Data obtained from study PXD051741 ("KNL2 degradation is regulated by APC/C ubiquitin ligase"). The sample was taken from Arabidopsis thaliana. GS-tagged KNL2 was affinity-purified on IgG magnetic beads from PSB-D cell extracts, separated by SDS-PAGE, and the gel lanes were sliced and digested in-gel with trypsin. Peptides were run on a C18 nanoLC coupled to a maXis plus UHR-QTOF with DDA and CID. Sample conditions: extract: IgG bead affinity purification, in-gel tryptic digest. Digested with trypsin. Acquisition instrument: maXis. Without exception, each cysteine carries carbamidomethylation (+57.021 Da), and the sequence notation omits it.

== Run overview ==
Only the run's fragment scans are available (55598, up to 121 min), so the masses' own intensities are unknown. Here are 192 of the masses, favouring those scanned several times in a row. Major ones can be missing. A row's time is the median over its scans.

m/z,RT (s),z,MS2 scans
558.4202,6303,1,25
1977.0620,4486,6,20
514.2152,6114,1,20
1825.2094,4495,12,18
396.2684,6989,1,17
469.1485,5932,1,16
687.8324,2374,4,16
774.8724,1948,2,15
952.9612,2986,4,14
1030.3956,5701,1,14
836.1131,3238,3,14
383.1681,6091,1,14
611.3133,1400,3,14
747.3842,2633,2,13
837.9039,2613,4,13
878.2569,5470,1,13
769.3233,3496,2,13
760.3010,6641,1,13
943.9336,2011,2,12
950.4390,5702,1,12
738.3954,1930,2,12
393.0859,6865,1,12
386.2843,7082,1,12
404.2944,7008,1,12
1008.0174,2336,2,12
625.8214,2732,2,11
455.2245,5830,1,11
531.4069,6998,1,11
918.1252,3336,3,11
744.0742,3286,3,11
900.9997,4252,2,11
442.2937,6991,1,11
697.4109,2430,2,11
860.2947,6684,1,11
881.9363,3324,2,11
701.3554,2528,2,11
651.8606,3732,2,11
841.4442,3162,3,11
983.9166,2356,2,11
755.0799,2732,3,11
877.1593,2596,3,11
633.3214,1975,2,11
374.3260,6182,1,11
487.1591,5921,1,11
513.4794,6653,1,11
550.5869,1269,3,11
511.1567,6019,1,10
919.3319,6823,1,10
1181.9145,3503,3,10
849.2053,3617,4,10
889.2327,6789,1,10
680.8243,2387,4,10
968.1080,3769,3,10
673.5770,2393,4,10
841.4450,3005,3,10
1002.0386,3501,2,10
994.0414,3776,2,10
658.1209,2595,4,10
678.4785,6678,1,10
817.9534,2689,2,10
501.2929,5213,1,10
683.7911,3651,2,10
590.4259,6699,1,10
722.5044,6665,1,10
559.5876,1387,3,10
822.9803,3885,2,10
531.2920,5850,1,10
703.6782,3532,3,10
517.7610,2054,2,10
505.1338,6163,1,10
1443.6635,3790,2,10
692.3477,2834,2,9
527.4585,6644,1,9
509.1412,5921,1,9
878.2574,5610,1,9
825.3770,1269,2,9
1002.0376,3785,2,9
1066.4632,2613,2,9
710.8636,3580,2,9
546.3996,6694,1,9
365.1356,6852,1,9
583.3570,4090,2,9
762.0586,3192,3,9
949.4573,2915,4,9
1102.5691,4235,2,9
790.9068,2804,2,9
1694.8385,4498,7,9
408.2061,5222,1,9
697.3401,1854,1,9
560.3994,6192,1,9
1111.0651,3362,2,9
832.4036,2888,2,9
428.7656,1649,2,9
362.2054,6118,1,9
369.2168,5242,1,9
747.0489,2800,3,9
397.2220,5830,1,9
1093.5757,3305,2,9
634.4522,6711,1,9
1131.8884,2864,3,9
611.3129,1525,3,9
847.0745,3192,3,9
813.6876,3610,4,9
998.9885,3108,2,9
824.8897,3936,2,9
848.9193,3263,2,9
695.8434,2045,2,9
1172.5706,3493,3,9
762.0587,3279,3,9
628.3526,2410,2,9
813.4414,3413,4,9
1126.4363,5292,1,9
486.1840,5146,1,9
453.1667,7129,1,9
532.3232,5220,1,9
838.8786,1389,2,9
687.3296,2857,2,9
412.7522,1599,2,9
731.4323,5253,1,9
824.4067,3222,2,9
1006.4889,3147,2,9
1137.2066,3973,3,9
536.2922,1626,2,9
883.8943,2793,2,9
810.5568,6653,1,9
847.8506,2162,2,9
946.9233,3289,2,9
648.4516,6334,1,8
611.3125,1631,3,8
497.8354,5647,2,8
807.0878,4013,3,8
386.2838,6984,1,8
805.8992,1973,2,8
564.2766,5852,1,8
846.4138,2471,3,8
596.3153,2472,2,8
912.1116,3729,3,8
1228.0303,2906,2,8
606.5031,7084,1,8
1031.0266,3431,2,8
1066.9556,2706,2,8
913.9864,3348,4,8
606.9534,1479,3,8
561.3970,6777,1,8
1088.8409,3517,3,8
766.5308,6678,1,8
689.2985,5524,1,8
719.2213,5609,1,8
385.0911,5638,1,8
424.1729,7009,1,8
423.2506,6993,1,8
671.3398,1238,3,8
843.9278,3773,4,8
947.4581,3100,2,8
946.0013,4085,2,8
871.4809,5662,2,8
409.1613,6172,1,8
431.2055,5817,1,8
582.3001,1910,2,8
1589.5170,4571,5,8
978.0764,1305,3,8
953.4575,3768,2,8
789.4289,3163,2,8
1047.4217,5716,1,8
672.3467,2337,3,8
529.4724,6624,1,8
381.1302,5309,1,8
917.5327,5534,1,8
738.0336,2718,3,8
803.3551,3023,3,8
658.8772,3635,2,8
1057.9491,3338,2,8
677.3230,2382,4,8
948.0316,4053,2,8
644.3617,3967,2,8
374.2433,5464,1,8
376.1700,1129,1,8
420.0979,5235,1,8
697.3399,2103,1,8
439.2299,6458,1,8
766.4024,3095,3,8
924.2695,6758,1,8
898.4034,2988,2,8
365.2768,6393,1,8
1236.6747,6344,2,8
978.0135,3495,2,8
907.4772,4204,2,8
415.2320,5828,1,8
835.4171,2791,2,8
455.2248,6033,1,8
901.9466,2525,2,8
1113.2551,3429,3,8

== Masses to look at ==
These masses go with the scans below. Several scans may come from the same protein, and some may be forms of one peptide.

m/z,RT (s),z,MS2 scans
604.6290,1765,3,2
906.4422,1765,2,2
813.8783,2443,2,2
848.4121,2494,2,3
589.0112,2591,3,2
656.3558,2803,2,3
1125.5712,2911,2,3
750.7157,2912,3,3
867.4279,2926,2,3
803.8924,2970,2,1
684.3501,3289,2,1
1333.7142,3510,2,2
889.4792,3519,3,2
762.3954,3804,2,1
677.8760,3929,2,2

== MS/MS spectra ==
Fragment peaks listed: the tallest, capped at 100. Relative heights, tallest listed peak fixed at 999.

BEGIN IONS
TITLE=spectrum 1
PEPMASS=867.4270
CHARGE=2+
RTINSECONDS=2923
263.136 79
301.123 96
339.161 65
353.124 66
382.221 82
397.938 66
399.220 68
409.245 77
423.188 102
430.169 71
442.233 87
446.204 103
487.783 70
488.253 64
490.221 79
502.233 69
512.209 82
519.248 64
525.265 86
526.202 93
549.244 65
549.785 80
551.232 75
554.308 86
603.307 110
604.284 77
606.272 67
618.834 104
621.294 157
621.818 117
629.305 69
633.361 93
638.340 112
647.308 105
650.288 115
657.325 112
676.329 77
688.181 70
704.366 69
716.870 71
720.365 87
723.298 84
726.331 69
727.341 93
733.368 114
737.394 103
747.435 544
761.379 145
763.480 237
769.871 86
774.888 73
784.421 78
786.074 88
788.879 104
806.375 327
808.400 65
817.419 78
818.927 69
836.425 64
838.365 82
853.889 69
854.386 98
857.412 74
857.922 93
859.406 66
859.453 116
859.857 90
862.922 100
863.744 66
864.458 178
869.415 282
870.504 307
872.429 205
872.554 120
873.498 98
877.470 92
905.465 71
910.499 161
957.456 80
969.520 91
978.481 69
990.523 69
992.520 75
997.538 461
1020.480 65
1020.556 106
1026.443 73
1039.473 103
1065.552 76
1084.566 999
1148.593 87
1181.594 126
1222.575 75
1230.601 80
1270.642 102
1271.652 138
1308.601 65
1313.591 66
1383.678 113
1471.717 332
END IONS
Ranked matches:
1. VYSNWSSYPQLYVK (confidence 99%)
Protein: Monothiol glutaredoxin-S17 (GRXS17, Q9ZPH2)
Matched peaks: y3 at 409.25, y6 at 747.44, y7 at 910.50, y8 at 997.54, y9 at 1084.57, y10 at 1270.64, y12 at 1471.72, b2 at 263.14, b5 at 650.29, y5-NH3 at 633.36, b4-H2O at 446.20, b11-NH3 at 1308.60, y10 iso1 at 1271.65

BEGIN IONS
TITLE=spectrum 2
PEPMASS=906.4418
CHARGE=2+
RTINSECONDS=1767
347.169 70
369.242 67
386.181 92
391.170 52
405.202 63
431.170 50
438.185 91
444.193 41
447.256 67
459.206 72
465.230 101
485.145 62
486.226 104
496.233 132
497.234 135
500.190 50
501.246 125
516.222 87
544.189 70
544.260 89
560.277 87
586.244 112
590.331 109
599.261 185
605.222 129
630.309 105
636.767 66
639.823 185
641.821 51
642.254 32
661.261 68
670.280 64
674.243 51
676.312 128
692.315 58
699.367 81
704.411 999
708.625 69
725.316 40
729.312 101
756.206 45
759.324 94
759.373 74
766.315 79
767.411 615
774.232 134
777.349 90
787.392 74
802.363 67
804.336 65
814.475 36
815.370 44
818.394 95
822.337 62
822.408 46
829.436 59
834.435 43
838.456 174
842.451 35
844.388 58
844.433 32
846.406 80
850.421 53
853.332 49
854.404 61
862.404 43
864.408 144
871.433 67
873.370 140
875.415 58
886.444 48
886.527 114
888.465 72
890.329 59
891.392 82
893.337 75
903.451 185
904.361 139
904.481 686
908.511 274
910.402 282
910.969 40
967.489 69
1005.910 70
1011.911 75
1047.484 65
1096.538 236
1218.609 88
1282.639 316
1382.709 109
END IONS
Ranked matches:
1. ATEEVSVEEAPGLTSHR (confidence 90%)
Protein: Cytochrome P450 71B6 (CYP71B6, O65787)
Matched peaks: y7 at 767.41, y8 at 838.46, y9 at 967.49, y10 at 1096.54, y12 at 1282.64, y12 2+ at 641.82, b4 at 431.17, y16-NH3 2+ at 862.40, b6-H2O at 599.26

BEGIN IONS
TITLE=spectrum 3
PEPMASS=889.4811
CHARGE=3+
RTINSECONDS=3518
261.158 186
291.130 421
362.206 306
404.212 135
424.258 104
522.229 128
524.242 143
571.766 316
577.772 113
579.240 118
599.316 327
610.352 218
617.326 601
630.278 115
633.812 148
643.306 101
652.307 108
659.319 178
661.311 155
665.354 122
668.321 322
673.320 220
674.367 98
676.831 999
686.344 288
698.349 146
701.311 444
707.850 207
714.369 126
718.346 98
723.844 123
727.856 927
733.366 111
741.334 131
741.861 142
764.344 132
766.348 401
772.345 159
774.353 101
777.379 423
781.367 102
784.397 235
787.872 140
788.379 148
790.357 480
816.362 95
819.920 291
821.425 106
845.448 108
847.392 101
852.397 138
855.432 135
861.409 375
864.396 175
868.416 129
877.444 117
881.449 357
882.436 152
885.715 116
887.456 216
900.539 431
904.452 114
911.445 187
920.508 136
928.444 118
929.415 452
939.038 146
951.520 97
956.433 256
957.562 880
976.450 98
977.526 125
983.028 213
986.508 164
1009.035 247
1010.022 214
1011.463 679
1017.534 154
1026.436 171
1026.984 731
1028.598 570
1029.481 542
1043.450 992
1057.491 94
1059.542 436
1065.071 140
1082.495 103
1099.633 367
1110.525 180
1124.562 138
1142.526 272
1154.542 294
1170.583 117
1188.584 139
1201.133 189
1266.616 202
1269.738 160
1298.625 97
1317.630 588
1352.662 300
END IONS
Ranked matches:
1. VAGSSTSAEPAAPASLGLAAGPTILETVK (confidence 90%)
Protein: Monothiol glutaredoxin-S17 (GRXS17, Q9ZPH2)
Matched peaks: y8 at 900.54, y9 at 957.56, y10 at 1028.60, y11 at 1099.63, y13 at 1269.74, y20 2+ at 939.04, b8 at 661.31, b9 at 790.36, b12 at 1029.48, b8-H2O at 643.31, b9-H2O at 772.35, b12-H2O at 1011.46

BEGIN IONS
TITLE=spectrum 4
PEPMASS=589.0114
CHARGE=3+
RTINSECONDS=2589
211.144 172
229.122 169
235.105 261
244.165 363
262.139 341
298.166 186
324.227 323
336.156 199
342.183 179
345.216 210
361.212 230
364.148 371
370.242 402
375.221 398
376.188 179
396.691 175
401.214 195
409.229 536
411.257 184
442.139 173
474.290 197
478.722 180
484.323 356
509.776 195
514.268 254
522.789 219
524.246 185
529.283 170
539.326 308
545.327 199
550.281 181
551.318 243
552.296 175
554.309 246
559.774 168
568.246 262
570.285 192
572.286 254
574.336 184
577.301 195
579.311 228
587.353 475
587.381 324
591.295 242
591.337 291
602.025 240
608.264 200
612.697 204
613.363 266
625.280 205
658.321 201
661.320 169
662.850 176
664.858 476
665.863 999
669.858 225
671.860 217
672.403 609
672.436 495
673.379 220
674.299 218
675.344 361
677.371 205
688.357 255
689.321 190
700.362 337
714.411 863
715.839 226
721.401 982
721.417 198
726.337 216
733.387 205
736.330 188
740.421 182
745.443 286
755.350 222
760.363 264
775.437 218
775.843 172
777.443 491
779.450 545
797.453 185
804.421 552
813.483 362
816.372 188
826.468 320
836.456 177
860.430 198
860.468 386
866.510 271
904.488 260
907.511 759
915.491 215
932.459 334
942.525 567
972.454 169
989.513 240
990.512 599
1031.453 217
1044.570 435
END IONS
Ranked matches:
1. LPILGNIHQLGSLPHR (confidence 50%)
2. LPLLGNIHQLGSLPHR (confidence 50%)
The sequence fits with Ile and with Leu.
Protein: Cytochrome P450 71B6 (CYP71B6, O65787)
Matched peaks, assuming the first: y3 at 409.23, y7 at 779.45, y8 at 907.51, y9 at 1044.57, y9 2+ at 522.79, y12 2+ at 664.86, y13 2+ at 721.40, y15 2+ at 826.47, y15 3+ at 551.32, b2 at 211.14, b3 at 324.23, y5-H2O at 591.34, y9-NH3 2+ at 514.27, b12-H2O 2+ at 613.36

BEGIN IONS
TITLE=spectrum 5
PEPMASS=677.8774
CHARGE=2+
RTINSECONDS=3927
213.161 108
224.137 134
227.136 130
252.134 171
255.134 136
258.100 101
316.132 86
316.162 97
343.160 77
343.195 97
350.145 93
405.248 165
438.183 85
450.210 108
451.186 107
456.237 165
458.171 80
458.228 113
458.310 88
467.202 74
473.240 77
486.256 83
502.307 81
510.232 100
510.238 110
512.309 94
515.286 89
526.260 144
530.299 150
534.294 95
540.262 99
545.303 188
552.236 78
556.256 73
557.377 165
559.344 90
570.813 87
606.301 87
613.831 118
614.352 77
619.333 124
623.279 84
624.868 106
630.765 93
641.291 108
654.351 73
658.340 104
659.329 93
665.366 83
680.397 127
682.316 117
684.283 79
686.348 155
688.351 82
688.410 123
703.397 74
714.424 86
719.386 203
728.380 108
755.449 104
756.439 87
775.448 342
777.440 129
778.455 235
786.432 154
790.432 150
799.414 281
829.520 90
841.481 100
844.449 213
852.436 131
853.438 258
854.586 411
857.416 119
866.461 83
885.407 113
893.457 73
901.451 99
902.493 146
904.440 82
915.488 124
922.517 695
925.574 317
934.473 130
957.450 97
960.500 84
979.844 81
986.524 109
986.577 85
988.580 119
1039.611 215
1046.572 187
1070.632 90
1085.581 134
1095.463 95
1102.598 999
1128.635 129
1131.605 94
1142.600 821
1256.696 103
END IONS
Ranked matches:
1. VLGYFSMVGLLR (confidence 99%)
Protein: Eukaryotic translation initiation factor 3 subunit L (Q8H152)
Matched peaks: y4 at 458.31, y5 at 557.38, y7 at 775.45, y8 at 922.52, y9 at 1085.58, y10 at 1142.60, b2 at 213.16, y9-H2O 2+ at 534.29

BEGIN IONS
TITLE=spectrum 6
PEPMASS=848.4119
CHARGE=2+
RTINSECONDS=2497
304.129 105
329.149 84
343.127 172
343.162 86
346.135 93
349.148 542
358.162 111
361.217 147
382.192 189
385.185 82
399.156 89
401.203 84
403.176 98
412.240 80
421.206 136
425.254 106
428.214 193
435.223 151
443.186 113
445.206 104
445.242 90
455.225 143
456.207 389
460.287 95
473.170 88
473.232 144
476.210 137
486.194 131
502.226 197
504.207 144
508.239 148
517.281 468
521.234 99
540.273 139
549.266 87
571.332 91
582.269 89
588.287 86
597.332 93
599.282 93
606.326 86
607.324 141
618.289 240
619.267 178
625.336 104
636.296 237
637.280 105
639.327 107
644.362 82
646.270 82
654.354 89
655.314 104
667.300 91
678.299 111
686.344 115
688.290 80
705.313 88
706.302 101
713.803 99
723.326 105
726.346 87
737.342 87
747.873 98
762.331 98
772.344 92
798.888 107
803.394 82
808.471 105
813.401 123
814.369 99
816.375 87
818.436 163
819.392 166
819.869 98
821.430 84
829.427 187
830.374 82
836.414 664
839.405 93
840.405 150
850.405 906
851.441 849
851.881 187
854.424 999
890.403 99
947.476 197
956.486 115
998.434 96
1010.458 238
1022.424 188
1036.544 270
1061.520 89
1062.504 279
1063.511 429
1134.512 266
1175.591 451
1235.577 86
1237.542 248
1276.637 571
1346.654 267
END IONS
Ranked matches:
1. SNFATLDEDSGVVVSR (confidence 99%)
Protein: Uncharacterized protein AT4g09520 (At4g09520, Q9M0P1)
Matched peaks: y3 at 361.22, y4 at 460.29, y8 at 818.44, y9 at 947.48, y10 at 1062.50, y11 at 1175.59, y12 at 1276.64, y14 2+ at 747.87, b3 at 349.15, b5 at 521.23, y8-NH3 2+ at 401.20, b5-NH3 at 504.21, p-H2O 2+ at 839.41

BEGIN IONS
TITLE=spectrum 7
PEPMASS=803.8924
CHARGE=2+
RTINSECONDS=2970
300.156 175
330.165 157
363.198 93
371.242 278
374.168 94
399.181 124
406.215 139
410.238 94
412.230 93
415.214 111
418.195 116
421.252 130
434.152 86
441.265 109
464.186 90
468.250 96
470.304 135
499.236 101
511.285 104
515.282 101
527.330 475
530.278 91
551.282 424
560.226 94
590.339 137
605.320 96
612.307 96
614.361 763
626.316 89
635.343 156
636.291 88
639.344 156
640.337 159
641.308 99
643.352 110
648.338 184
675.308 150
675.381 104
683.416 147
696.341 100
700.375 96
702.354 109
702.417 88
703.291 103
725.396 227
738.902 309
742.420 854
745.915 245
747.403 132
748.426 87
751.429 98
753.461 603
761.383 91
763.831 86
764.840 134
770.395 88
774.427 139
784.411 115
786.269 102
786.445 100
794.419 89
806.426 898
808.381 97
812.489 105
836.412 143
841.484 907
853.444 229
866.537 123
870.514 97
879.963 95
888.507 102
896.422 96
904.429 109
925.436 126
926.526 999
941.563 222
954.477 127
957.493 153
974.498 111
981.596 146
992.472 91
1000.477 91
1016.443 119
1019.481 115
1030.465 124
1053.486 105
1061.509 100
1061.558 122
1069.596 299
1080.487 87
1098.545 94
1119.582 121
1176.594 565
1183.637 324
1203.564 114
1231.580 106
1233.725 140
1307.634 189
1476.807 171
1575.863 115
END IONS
Ranked matches:
1. GELMGGSDIVLEMQK (confidence 90%)
Protein: Monothiol glutaredoxin-S17 (GRXS17, Q9ZPH2)
Matched peaks: y3 at 406.22, y5 at 648.34, y6 at 747.40, y10 at 1119.58, y11 at 1176.59, y12 at 1307.63, b3 at 300.16, y8-H2O at 957.49, y10-H2O 2+ at 551.28, y13-NH3 2+ at 702.35

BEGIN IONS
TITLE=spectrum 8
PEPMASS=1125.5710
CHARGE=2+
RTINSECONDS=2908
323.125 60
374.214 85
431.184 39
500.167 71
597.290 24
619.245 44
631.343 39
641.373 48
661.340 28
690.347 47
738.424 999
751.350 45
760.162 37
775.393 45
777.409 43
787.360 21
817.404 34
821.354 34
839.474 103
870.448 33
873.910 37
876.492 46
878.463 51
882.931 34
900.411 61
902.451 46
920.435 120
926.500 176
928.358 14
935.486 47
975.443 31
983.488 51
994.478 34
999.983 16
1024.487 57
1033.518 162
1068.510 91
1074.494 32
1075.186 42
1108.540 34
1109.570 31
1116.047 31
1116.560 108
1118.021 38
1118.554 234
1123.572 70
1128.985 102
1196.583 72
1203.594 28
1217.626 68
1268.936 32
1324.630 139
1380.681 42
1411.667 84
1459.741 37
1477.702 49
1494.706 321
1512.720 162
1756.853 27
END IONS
Ranked matches:
1. VGYLEQTEIYQSTPPGLQAR (confidence 99%)
Protein: U4/U6 small nuclear ribonucleoprotein Prp31 homolog (PRP31, Q8RXN6)
Matched peaks: y3 at 374.21, y6 at 641.37, y7 at 738.42, y8 at 839.47, y9 at 926.50, y11 at 1217.63, y13 at 1459.74, b6 at 690.35, b8 at 920.44, b9 at 1033.52, b10 at 1196.58, b11 at 1324.63, b12 at 1411.67, b13 at 1512.72, b13-H2O at 1494.71, p-H2O 2+ at 1116.56

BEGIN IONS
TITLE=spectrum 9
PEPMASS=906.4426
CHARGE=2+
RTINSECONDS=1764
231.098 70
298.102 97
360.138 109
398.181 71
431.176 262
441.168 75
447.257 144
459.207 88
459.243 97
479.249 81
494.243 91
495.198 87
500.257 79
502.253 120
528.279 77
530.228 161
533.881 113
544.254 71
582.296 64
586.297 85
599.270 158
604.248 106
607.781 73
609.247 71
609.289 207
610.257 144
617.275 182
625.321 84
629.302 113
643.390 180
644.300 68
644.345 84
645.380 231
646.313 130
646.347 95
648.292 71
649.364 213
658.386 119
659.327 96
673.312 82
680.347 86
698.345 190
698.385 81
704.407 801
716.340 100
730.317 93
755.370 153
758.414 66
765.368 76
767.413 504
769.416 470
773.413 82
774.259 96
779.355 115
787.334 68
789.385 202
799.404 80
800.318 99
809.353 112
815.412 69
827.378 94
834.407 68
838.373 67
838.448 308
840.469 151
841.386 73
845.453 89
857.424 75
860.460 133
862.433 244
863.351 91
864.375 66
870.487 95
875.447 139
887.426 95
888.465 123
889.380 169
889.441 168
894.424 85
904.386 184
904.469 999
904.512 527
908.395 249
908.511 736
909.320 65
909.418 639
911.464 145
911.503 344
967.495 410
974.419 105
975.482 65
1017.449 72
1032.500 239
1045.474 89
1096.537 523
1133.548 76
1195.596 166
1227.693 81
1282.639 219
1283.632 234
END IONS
Same precursor as scan 2 and at about the same time. Shared peaks include scan 2's b4, y7, y8, y9, y10 and y12.
Ranked matches:
1. ATEEVSVEEAPGLTSHR (confidence 99%)
Protein: Cytochrome P450 71B6 (CYP71B6, O65787)
Matched peaks: y4 at 500.26, y7 at 767.41, y8 at 838.45, y9 at 967.50, y10 at 1096.54, y11 at 1195.60, y12 at 1282.64, b4 at 431.18, b6 at 617.28, b7 at 716.34, b9 at 974.42, b10 at 1045.47, b6-H2O at 599.27, b7-H2O at 698.35, b8-H2O at 827.38, internal TEE at 360.14, internal TEEV at 459.21, y12 iso1 at 1283.63

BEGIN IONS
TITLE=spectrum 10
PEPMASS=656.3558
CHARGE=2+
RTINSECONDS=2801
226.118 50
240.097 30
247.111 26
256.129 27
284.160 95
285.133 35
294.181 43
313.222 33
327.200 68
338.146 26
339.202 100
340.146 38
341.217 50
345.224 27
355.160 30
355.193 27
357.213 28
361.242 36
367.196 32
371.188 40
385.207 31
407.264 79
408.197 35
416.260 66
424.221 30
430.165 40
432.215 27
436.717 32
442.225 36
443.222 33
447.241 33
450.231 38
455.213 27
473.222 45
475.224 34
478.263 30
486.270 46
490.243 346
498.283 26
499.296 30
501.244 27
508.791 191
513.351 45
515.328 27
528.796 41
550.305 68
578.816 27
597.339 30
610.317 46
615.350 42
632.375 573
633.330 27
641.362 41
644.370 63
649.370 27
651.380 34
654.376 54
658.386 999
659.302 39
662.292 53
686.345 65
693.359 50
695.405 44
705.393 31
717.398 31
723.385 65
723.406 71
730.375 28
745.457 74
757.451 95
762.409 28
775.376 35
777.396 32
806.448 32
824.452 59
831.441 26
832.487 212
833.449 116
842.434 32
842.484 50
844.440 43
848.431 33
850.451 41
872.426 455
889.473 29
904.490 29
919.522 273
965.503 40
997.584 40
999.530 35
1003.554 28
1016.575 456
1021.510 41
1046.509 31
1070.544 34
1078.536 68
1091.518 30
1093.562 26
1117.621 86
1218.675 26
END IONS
Ranked matches:
1. AVVGLPLGDPSMR (confidence 99%)
Protein: phosphoribosylaminoimidazole carboxylase (At2g37690, O80937)
Matched peaks: y4 at 490.24, y6 at 662.29, y7 at 775.38, y8 at 872.43, y8 2+ at 436.72, b4 at 327.20, b10 at 919.52

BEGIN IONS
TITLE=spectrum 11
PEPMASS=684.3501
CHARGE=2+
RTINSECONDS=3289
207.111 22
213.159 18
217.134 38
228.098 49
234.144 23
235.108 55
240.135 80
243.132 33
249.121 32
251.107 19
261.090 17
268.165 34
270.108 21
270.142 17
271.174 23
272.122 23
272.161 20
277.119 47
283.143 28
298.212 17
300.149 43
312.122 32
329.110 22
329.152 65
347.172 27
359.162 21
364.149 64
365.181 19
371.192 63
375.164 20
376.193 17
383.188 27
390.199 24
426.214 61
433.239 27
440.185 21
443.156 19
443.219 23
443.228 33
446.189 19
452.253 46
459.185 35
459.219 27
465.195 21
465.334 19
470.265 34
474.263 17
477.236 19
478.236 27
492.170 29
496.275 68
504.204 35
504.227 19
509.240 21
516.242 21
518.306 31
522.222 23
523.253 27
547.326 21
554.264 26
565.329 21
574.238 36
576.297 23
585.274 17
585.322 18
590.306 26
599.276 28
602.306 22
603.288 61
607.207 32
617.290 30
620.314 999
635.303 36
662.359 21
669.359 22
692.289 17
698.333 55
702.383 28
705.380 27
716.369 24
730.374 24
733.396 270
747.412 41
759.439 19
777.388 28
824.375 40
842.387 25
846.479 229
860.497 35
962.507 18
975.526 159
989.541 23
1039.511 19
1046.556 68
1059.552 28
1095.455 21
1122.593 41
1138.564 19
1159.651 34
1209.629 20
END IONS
Ranked matches:
1. GTSFELLPFGSGR (confidence 99%)
Protein: Cytochrome P450 71B6 (CYP71B6, O65787)
Matched peaks: y4 at 376.19, y6 at 620.31, y7 at 733.40, y8 at 846.48, y9 at 975.53, y10 at 1122.59, y11 at 1209.63, b5 at 522.22, b6 at 635.30, y4-NH3 at 359.16, y6-H2O at 602.31, y6-NH3 at 603.29, y7-NH3 at 716.37, b3-H2O at 228.10, b4-H2O at 375.16, b5-H2O at 504.20, b6-H2O at 617.29, b7-H2O at 730.37, internal SF-CO at 207.11, internal SF at 235.11, internal EL at 243.13, internal FE-CO at 249.12, internal FE at 277.12, internal SFE at 364.15, internal FEL at 390.20, internal TSFE at 465.20, internal SFEL at 477.24

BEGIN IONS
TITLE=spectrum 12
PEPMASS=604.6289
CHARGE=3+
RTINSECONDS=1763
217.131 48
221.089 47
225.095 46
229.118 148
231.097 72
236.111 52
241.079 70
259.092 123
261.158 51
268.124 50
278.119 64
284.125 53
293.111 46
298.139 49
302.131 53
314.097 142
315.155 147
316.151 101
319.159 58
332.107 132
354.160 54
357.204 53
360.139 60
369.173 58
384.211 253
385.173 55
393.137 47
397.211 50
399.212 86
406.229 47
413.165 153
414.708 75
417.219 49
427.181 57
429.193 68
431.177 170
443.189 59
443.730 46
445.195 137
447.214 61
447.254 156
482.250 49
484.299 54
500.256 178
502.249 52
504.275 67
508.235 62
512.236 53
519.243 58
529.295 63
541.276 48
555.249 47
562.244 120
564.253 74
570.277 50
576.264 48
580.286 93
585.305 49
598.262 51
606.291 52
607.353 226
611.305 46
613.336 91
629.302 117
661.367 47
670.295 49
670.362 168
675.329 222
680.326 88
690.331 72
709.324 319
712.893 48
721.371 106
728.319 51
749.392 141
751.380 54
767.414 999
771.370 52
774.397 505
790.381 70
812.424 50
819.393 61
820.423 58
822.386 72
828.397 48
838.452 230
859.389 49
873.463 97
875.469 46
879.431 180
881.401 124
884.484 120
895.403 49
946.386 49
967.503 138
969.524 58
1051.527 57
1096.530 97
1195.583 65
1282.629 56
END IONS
Same neutral mass as scan 2, at another charge and at about the same time. Recurring here: that scan's b4, y7, y8, y9, y10 and y12.
Ranked matches:
1. ATEEVSVEEAPGLTSHR (confidence 99%)
Protein: Cytochrome P450 71B6 (CYP71B6, O65787)
Matched peaks: y3 at 399.21, y4 at 500.26, y5 at 613.34, y6 at 670.36, y7 at 767.41, y7 2+ at 384.21, y8 at 838.45, y9 at 967.50, y10 at 1096.53, y12 at 1282.63, b3 at 302.13, b4 at 431.18, b16 2+ at 819.39, y4-H2O at 482.25, y7-H2O at 749.39, b3-H2O at 284.13, b4-H2O at 413.17, b5-H2O at 512.24, internal EAP at 298.14, internal EVS at 316.15, internal TEE at 360.14, internal EEAP at 427.18, internal EEVS at 445.20

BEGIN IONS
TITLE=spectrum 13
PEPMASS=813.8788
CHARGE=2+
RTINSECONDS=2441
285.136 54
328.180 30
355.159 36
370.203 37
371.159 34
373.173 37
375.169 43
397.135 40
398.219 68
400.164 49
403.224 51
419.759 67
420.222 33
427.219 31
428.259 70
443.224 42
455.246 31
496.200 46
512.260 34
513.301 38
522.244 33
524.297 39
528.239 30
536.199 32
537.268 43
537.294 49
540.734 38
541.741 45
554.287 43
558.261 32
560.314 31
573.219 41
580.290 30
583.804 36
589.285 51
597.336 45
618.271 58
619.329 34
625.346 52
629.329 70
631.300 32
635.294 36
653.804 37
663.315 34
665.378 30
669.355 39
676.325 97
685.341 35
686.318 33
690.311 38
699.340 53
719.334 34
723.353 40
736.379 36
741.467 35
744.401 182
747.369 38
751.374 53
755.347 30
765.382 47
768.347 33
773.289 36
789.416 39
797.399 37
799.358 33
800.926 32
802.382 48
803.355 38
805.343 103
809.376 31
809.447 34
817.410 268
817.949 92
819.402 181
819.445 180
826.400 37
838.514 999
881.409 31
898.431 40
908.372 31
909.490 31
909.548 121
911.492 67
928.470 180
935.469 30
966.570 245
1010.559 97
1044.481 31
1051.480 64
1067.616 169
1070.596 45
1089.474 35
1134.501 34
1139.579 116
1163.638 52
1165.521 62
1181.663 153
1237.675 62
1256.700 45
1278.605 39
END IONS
Ranked matches:
1. FSNLNFVDAENSNR (confidence 90%)
Protein: GATA zinc finger protein (At3g52610, A0A5S9XKC1)
Matched peaks: y6 at 690.31, y7 at 805.34, y9 at 1051.48, y10 at 1165.52, y11 at 1278.61, b6 at 723.35, b5-H2O at 558.26

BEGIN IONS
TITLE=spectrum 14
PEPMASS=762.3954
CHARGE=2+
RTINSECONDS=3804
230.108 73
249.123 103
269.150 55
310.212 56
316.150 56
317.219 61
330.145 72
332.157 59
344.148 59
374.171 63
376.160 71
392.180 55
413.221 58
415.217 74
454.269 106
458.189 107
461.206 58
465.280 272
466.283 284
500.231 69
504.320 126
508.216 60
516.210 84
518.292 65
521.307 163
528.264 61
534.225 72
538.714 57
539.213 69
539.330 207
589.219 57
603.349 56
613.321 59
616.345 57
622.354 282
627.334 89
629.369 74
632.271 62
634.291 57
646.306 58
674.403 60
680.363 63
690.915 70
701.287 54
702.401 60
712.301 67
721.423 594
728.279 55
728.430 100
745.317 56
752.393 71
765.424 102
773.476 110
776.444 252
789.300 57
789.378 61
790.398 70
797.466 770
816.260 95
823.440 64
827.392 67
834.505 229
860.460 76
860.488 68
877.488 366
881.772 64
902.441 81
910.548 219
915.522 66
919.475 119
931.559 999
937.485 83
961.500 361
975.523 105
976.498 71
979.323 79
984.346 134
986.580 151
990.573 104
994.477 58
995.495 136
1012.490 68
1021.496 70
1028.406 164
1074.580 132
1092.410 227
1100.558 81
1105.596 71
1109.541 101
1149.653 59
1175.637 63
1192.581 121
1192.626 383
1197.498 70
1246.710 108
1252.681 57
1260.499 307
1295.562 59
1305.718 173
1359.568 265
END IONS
Ranked matches:
1. SMLSDLTFNNILR (confidence 45%)
2. SMLSDLTFNNIIR (confidence 45%)
The sequence fits with Ile and with Leu.
Protein: Cytochrome P450, family 81, subfamily D, polypeptide 8 (CYP81D8, Q9SZT7)
Matched peaks, assuming the first: y5 at 629.37, y6 at 776.44, y7 at 877.49, y8 at 990.57, y9 at 1105.60, y10 at 1192.63, y11 at 1305.72, b5 at 534.23, y7-NH3 at 860.46, b5-H2O at 516.21

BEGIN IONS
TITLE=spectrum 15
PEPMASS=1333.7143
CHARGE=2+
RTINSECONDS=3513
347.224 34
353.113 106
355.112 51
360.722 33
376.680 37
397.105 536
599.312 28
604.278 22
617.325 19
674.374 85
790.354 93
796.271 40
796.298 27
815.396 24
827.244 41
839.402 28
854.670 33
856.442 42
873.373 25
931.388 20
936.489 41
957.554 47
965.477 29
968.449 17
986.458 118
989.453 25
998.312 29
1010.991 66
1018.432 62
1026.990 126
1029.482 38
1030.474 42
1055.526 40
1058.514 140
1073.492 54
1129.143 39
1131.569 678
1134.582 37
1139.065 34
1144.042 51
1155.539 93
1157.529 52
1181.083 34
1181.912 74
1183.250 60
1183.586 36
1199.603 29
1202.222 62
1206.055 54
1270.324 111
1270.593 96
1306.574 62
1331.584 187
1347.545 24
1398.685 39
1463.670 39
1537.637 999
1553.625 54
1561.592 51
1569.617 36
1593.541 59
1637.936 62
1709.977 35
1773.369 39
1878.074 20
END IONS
The same neutral mass as scan 3, at another charge and at about the same time. Recurring here: that scan's b9, b12 and y9.
Ranked matches:
1. VAGSSTSAEPAAPASLGLAAGPTILETVK (confidence 60%)
Protein: Monothiol glutaredoxin-S17 (GRXS17, Q9ZPH2), if the peptide is right
Matched peaks: y3 at 347.22, y9 at 957.55, y17 at 1637.94, b9 at 790.35, b12 at 1029.48

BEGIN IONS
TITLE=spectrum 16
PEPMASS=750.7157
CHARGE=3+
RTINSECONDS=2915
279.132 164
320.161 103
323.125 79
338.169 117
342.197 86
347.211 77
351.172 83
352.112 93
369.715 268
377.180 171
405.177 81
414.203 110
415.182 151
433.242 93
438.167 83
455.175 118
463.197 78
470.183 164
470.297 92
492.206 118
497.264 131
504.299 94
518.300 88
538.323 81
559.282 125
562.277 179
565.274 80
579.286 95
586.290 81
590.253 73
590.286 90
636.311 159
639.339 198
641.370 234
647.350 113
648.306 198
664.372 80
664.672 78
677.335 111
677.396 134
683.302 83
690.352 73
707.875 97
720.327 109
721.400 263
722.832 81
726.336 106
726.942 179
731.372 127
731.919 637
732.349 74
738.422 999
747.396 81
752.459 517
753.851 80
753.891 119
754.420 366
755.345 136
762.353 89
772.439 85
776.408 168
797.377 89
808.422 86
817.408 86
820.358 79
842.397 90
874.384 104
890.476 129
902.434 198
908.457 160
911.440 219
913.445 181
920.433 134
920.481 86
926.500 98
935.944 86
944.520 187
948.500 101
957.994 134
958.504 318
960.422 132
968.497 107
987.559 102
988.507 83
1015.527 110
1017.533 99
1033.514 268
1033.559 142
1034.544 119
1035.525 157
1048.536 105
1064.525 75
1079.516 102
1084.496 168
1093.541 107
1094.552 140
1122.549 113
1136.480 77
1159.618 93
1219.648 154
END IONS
Same neutral mass as scan 8, in a different charge state and at about the same time. Recurring here: scan 8's b8, b9, y6, y7 and y9.
Ranked matches:
1. VGYLEQTEIYQSTPPGLQAR (confidence 90%)
Protein: U4/U6 small nuclear ribonucleoprotein Prp31 homolog (PRP31, Q8RXN6)
Matched peaks: y6 at 641.37, y7 at 738.42, y7 2+ at 369.72, y9 at 926.50, b3 at 320.16, b4 at 433.24, b8 at 920.43, b9 at 1033.51, y7-NH3 at 721.40

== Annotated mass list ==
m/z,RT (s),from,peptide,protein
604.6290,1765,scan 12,ATEEVSVEEAPGLTSHR,CYP71B6
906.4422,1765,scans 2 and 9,ATEEVSVEEAPGLTSHR,CYP71B6
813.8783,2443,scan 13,FSNLNFVDAENSNR,GATA zinc finger protein (A0A5S9XKC1)
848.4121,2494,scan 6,SNFATLDEDSGVVVSR,Uncharacterized protein AT4g09520 (Q9M0P1)
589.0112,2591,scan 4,LPILGNIHQLGSLPHR (I or L uncertain),CYP71B6
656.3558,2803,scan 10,AVVGLPLGDPSMR,phosphoribosylaminoimidazole carboxylase (O80937)
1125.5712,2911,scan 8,VGYLEQTEIYQSTPPGLQAR,PRP31
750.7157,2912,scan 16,VGYLEQTEIYQSTPPGLQAR,PRP31
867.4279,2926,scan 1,VYSNWSSYPQLYVK,GRXS17
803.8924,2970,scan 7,GELMGGSDIVLEMQK,GRXS17
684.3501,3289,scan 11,GTSFELLPFGSGR,CYP71B6
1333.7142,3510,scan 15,VAGSSTSAEPAAPASLGLAAGPTILETVK (uncertain),"GRXS17, if the peptide is right"
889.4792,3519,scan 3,VAGSSTSAEPAAPASLGLAAGPTILETVK,GRXS17
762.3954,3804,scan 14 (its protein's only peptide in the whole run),SMLSDLTFNNILR (I or L uncertain),CYP81D8 (rests on one peptide)
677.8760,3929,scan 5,VLGYFSMVGLLR,Eukaryotic translation initiation factor 3 subunit L (Q8H152)

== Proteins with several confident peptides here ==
- Scans 1, 3 and 7: 3 peptides of Monothiol glutaredoxin-S17 (GRXS17, Q9ZPH2). These scans cover residues 105-133 and 343-371 of its 488 residues. Scan 15 may belong here too.
- Scans 2, 4, 9, 11 and 12: 3 peptides of Cytochrome P450 71B6 (CYP71B6, O65787). These scans cover residues 43-58, 431-443 and 471-487 of its 503 residues.